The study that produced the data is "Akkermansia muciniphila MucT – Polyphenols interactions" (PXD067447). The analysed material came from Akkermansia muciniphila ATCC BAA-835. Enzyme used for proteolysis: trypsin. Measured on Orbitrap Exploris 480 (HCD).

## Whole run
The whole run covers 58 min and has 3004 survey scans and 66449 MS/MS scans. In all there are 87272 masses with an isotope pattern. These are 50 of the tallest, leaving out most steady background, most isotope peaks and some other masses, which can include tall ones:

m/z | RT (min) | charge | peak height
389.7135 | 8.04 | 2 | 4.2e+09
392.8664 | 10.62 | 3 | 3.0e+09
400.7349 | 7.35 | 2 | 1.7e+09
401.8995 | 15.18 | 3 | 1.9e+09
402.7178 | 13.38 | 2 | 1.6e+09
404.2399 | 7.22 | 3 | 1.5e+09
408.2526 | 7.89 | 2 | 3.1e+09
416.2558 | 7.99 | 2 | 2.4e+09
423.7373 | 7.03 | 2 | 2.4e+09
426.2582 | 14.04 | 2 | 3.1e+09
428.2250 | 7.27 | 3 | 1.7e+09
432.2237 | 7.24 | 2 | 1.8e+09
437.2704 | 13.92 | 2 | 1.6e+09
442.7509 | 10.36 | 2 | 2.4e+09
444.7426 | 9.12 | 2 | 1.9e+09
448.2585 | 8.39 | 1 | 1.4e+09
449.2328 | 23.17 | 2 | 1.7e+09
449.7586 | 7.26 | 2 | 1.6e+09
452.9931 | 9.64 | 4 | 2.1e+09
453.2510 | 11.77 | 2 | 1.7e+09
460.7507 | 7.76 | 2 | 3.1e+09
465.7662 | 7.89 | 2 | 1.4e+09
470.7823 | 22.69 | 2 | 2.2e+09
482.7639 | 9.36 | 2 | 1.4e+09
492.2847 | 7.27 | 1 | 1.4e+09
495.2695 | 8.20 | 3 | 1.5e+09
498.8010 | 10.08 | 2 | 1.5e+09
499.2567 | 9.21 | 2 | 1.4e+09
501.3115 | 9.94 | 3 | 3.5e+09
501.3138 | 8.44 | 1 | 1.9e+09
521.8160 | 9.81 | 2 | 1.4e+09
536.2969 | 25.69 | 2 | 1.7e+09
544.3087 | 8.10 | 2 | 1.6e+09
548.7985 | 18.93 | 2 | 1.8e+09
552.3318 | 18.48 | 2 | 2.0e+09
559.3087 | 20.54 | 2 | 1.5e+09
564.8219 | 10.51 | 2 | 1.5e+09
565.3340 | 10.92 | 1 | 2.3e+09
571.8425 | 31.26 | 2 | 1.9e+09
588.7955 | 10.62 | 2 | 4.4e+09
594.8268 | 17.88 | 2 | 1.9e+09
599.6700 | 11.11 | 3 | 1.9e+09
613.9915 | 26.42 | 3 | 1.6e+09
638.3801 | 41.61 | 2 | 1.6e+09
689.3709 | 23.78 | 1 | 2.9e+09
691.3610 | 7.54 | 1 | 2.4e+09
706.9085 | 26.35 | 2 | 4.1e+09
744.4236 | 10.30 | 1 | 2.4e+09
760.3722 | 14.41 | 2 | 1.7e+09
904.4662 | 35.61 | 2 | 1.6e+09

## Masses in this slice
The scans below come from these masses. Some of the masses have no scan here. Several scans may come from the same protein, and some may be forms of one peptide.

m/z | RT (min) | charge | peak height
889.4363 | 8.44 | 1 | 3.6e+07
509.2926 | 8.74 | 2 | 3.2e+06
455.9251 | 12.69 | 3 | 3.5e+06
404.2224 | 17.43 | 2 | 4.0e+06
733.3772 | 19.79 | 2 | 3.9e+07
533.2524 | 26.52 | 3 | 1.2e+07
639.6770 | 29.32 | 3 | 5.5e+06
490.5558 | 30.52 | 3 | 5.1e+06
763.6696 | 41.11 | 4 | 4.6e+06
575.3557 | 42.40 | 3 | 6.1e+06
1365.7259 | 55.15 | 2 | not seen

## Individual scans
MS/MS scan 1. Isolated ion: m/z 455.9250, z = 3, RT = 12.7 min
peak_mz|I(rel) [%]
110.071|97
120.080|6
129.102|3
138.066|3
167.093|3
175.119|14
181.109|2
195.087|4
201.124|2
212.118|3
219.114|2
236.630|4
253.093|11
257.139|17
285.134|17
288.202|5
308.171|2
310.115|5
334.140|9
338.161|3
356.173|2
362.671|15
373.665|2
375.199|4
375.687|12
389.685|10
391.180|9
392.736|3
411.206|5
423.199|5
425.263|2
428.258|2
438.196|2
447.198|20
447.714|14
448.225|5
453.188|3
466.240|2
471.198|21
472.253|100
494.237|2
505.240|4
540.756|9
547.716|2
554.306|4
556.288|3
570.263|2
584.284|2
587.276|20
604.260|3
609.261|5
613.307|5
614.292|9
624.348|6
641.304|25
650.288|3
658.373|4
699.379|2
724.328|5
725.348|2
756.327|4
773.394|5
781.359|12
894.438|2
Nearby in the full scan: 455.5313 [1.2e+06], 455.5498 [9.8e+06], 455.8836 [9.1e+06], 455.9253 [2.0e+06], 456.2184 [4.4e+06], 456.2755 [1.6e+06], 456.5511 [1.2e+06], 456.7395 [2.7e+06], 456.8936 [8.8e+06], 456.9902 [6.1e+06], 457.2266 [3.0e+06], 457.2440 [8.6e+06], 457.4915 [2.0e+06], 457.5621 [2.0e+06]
Labelled peaks: 175.119 y1 | 425.263 y3 | 554.306 y4 | 699.379 b6 | 624.348 b5-H2O | 110.071 immonium H
Call: RKEIDGLEIHR, 0.90
Looks chimeric with: HFADIGHDPAER, 3+, precursor 455.55. Ions: 285.134 b2 | 356.173 b3 | 375.199 y3 | 471.198 b4 | 472.253 y4 | 584.284 b5 | 587.276 y5 | 641.304 b6 | 781.359 y7 | 894.438 y8

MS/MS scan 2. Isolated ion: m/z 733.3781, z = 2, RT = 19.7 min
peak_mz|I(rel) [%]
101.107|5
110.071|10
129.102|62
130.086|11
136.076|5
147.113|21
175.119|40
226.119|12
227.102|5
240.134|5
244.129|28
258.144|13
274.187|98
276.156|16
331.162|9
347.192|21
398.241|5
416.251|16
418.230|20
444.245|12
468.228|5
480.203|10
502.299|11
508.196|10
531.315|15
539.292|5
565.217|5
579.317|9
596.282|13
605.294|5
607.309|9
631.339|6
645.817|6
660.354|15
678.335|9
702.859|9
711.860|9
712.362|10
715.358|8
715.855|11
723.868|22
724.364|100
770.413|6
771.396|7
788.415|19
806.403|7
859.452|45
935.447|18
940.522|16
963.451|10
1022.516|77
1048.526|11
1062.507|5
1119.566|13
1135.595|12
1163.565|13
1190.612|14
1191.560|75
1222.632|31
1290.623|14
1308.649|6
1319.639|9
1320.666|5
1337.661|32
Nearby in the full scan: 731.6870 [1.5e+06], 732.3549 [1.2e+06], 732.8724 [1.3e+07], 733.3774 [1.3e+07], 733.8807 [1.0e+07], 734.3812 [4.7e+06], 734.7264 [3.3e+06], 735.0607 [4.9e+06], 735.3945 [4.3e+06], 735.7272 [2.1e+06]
Labelled peaks: 147.113 y1 | 276.156 y2 | 347.192 y3 | 418.230 y4 | 531.315 y5 | 660.354 y6 | 788.415 y7 | 859.452 y8 | 1022.516 y9 | 1135.595 y10 | 1222.632 y11 | 1337.661 y12 | 244.129 b2 | 331.162 b3 | 444.245 b4 | 607.309 b5 | 806.403 b7 | 935.447 b8 | 468.228 b8++ | 1048.526 b9 | 1119.566 b10 | 1190.612 b11 | 1319.639 b12 | 129.102 y1-H2O | 130.086 y1-NH3 | 258.144 y2-H2O | 226.119 b2-H2O | 227.102 b2-NH3 | 101.107 a1 | 416.251 a4 | 579.317 a5 | 136.076 immonium Y
Call: KDSIYAQELAAEK, 0.99

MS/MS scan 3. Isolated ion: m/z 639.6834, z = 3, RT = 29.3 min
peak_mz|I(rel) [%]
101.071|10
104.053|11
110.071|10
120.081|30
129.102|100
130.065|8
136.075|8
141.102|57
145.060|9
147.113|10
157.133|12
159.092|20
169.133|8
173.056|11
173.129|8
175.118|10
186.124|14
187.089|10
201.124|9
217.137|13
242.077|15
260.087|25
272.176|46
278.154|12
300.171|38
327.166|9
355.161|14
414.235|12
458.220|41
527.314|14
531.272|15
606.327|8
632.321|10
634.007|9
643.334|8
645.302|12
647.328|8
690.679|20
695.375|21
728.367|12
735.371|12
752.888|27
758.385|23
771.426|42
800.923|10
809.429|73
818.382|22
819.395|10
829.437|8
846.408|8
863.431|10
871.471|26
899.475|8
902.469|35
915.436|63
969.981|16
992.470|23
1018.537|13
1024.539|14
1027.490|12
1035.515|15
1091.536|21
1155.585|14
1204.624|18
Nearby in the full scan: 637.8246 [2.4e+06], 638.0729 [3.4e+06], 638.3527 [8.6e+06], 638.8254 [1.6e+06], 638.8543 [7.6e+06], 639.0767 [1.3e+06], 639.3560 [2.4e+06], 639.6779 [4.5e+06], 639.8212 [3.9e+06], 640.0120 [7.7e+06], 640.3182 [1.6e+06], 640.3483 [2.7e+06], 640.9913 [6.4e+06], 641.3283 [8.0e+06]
Labelled peaks: 147.113 y1 | 771.426 y6 | 902.469 y14++ | 645.302 b5 | 758.385 b6 | 871.471 b7 | 1018.537 b8 | 129.102 y1-H2O | 634.007 p-NH3+++ | 101.071 immonium Q | 104.053 immonium M | 110.071 immonium H | 120.081 immonium F
Call: IRDMEILFQPFHSRK, 0.90

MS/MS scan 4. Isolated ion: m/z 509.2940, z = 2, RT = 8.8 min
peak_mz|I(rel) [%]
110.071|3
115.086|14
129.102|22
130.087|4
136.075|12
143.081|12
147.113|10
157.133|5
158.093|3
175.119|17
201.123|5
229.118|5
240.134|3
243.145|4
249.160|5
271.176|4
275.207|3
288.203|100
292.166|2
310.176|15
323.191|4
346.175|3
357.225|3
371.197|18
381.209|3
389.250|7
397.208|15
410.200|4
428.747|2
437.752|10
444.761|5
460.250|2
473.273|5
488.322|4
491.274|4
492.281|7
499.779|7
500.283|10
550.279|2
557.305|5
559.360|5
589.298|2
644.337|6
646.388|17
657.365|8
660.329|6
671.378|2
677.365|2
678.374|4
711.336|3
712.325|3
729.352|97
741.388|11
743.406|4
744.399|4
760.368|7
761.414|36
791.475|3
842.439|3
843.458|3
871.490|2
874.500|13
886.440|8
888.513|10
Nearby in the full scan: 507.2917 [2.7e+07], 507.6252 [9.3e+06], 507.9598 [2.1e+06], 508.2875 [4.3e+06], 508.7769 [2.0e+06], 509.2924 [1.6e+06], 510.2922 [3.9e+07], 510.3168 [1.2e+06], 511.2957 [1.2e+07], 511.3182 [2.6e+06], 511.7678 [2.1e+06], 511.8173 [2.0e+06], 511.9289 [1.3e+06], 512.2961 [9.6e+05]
Labelled peaks: -
Call: none found

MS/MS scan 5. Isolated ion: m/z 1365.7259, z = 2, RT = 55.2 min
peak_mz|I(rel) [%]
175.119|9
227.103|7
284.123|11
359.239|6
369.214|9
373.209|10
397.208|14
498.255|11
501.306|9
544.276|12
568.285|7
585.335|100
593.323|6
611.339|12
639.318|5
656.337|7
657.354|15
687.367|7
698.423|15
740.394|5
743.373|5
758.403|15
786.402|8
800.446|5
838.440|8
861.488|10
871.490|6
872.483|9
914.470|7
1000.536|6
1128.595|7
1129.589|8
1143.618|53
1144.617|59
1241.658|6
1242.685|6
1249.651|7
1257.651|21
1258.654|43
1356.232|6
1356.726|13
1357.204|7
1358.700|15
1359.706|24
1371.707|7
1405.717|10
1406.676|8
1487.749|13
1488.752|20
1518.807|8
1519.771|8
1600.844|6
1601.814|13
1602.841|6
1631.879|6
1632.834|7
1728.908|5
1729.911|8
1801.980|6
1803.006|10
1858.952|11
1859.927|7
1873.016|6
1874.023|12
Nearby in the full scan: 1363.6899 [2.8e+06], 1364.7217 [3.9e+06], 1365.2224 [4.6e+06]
Labelled peaks: 175.119 y1 | 359.239 y3 | 1359.706 y11 | 1143.618 b10 | 1258.654 b11 | 1371.707 b12 | 1518.807 b13 | 1356.726 p-H2O++ | 1357.204 p-NH3++ | 1144.617 b10 isotope
Call: IVQIYNPVDTDLFRPAEDREAIR, 0.55

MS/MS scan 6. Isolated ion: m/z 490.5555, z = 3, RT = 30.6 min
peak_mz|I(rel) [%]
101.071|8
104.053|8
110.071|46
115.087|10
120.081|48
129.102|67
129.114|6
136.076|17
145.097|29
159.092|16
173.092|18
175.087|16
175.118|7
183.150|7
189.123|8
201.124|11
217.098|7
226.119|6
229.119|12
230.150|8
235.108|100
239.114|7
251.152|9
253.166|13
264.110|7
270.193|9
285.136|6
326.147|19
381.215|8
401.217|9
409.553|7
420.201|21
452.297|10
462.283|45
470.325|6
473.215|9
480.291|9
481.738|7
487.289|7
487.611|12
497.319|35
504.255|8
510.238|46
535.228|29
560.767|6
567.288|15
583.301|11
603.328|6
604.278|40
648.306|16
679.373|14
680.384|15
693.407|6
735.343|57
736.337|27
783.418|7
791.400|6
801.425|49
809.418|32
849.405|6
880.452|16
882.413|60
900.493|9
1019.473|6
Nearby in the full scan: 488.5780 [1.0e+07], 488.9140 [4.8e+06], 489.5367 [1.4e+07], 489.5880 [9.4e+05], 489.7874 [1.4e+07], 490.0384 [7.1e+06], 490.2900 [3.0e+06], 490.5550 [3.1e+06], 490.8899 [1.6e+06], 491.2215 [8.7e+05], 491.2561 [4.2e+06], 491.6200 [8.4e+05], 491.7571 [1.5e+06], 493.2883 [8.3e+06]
Labelled peaks: 175.118 y1 | 420.201 y3 | 535.228 y4 | 648.306 y5 | 735.343 y6 | 882.413 y7 | 1019.473 y8 | 510.238 y8++ | 560.767 y9++ | 604.278 y10++ | 235.108 a2 | 201.124 int SL | 239.114 int TH | 285.136 int HF | 326.147 int STH | 473.215 int FSTH | 104.053 immonium M | 110.071 immonium H | 120.081 immonium F | 129.114 immonium R
Call: DFSTHFSLDNMR, 0.99
Looks chimeric with: LDLTKVPTVNGWK, 3+, precursor 490.95. Ions: 229.119 b2 | 504.255 y4 | 603.328 y5 | 801.425 y7 | 900.493 y8

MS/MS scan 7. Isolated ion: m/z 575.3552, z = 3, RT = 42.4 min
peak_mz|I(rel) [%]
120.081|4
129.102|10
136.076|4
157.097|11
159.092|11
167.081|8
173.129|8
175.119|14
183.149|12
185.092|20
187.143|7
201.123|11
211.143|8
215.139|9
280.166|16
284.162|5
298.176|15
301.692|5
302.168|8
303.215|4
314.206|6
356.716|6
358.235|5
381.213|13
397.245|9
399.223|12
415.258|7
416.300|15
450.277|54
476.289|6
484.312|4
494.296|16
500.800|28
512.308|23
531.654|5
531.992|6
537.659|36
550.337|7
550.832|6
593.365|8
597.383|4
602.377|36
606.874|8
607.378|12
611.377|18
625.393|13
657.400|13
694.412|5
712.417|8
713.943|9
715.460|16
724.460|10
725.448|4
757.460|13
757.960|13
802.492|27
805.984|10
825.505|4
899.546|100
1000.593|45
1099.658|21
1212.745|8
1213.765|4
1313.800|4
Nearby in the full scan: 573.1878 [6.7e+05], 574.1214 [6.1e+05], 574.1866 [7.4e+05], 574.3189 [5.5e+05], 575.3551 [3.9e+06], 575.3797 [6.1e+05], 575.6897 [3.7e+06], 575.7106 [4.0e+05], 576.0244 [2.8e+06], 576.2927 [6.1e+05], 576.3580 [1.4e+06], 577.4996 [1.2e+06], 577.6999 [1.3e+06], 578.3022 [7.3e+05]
Labelled peaks: 175.119 y1 | 303.215 y2 | 416.300 y3 | 602.377 y4 | 301.692 y4++ | 715.460 y5 | 358.235 y5++ | 802.492 y6 | 899.546 y7 | 450.277 y7++ | 1000.593 y8 | 500.800 y8++ | 1099.658 y9 | 550.337 y9++ | 1212.745 y10 | 606.874 y10++ | 1313.800 y11 | 657.400 y11++ | 713.943 y12++ | 757.460 y13++ | 805.984 y14++ | 537.659 y14+++ | 211.143 b2 | 298.176 b3 | 512.308 b5 | 625.393 b6 | 724.460 b7 | 825.505 b8 | 280.166 b3-H2O | 494.296 b5-H2O | 607.378 b6-H2O | 183.149 a2 | 484.312 a5 | 157.097 int PS-CO | 167.081 int PS-H2O | 173.129 int SL-CO | 185.092 int PS | 187.143 int LT-CO | 201.123 int SL | 215.139 int LT | 314.206 int TLV | 399.223 int PSLT | 415.258 int SLTL | 611.377 int PSLTLV | 159.092 immonium W | 757.960 y13++ isotope
Call: IPSLTLVTPSLWLKR, 0.99

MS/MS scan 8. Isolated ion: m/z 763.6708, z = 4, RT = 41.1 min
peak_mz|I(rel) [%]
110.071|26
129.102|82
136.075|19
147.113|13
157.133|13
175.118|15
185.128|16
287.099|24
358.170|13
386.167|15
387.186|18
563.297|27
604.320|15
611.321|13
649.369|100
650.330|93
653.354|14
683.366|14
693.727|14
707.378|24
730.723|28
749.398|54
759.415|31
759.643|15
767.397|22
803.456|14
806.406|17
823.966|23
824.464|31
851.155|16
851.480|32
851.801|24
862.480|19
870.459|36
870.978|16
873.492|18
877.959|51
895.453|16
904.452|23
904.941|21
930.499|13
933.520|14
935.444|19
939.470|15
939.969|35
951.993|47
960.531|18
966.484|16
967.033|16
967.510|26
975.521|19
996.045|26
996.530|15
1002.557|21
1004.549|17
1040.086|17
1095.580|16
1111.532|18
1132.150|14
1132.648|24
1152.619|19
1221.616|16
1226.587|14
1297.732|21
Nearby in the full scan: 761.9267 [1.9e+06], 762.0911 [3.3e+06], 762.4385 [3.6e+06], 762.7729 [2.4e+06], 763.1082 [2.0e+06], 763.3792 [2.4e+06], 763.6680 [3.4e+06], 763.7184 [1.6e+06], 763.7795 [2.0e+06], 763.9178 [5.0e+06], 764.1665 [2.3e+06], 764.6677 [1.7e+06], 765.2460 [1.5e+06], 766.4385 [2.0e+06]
Labelled peaks: 175.118 y1 | 563.297 y5 | 650.330 y6 | 749.398 y7 | 862.480 y8 | 933.520 y9 | 1004.549 y10 | 1297.732 y13 | 649.369 y13++ | 967.033 y19++ | 1002.557 y20++ | 806.406 b7 | 935.444 b8 | 877.959 b16++ | 683.366 b19+++ | 1095.580 b21++ | 730.723 b21+++ | 157.133 int LA-CO | 185.128 int LA | 110.071 immonium H | 136.075 immonium Y
Call: KDSIYAQELAAEKGIHPPVAALVSSIMGR, 0.90

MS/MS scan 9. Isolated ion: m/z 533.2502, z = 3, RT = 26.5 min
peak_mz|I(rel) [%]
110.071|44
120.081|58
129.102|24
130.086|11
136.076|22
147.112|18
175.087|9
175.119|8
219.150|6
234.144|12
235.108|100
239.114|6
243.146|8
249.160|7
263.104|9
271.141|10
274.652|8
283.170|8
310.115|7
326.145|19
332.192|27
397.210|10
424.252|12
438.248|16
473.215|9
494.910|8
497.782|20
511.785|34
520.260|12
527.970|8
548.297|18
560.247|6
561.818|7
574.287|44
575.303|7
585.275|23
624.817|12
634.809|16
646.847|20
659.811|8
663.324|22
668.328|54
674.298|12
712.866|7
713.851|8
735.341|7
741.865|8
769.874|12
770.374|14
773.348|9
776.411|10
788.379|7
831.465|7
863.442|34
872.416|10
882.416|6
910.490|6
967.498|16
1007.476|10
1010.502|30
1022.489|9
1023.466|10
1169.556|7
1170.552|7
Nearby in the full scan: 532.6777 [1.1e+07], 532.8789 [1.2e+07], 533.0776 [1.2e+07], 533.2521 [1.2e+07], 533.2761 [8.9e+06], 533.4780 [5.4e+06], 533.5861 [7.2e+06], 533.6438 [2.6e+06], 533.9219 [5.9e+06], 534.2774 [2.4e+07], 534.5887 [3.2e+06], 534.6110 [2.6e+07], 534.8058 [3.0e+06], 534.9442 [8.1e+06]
Relative to scan 6, the neutral mass is about 128.08 Da heavier. Shifted by that mass, divided by the ion's charge: that scan's y3 to 548.297 (y4 here), y4 to 663.324 (y5 here), y6 to 863.442 (y7 here), y7 to 1010.502 (y8 here), y8++ to 574.287 (y9++ here).
Labelled peaks: 147.112 y1 | 548.297 y4 | 274.652 y4++ | 663.324 y5 | 776.411 y6 | 863.442 y7 | 1010.502 y8 | 574.287 y9++ | 624.817 y10++ | 668.328 y11++ | 741.865 y12++ | 494.910 y12+++ | 263.104 b2 | 129.102 y1-H2O | 130.086 y1-NH3 | 659.811 y11-NH3++ | 235.108 a2 | 239.114 int TH | 326.145 int STH | 473.215 int FSTH | 110.071 immonium H | 120.081 immonium F
Call: DFSTHFSLDNMRK, 0.90

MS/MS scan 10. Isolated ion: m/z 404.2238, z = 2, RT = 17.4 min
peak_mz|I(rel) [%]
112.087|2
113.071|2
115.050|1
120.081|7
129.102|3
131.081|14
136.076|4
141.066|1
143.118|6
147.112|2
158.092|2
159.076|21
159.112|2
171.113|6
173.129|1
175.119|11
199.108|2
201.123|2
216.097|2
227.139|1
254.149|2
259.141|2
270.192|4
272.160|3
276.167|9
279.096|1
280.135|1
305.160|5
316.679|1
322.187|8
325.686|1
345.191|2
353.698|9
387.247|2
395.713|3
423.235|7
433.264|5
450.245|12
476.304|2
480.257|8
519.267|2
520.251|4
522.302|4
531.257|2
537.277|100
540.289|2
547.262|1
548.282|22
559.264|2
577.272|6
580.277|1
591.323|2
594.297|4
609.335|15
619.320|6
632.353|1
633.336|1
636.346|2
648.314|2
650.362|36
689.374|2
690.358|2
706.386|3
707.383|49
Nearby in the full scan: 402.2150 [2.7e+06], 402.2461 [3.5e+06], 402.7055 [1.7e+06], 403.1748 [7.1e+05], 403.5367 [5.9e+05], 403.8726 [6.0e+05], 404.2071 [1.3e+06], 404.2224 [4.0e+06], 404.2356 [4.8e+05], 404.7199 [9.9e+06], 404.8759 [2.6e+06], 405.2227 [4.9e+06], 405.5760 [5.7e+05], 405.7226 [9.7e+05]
Labelled peaks: 175.119 y1 | 322.187 y2 | 423.235 y3 | 522.302 y4 | 609.335 y5 | 706.386 y6 | 353.698 y6++ | 199.108 b2 | 158.092 y1-NH3 | 305.160 y2-NH3 | 591.323 y5-H2O | 171.113 a2 | 395.713 p-NH3++ | 112.087 immonium R-NH3 | 120.081 immonium F
Call: TPSVTFR, 0.99
Looks chimeric with: RLYDANGFTR, 3+, precursor 404.88. Ions: 270.192 b2 | 276.167 y2 | 480.257 y4 | 548.282 b4 | 594.297 y5 | 619.320 b5

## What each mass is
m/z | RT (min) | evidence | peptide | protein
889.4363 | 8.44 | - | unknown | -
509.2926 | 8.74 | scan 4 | unknown | -
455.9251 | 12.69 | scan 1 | RKEIDGLEIHR | Glycosyl transferase group 1 (B2UQ60)
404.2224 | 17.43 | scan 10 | TPSVTFR | Glycosyl transferase group 1 (B2UQ60)
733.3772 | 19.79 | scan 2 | KDSIYAQELAAEK | 6-phosphogluconate dehydrogenase NAD-binding (B2UNP1)
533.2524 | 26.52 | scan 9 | DFSTHFSLDNMRK | 6-phosphogluconate dehydrogenase NAD-binding (B2UNP1)
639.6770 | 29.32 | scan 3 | IRDMEILFQPFHSRK | 12-oxophytodienoate reductase (A0AAX0WIR2)
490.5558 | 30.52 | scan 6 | DFSTHFSLDNMR | 6-phosphogluconate dehydrogenase NAD-binding (B2UNP1)
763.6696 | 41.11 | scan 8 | KDSIYAQELAAEKGIHPPVAALVSSIMGR | 6-phosphogluconate dehydrogenase NAD-binding (B2UNP1)
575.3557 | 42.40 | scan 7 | IPSLTLVTPSLWLKR | Glycosyl transferase group 1 (B2UQ60)
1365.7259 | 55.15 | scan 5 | IVQIYNPVDTDLFRPAEDREAIR (uncertain) | a variant or close relative of Glycosyl transferase group 1 (B2UQ60), if the peptide is right

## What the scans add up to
- Scans 1, 7 and 10: 3 peptides of Glycosyl transferase group 1 (Amuc_0759, B2UQ60). These scans cover residues 45-55, 186-200 and 340-346 of its 424 residues. Scan 5 may belong here too.
- Scans 2, 6, 8 and 9: 4 peptides of 6-phosphogluconate dehydrogenase NAD-binding (Amuc_1944, B2UNP1). These scans cover residues 229-269 of its 288 residues.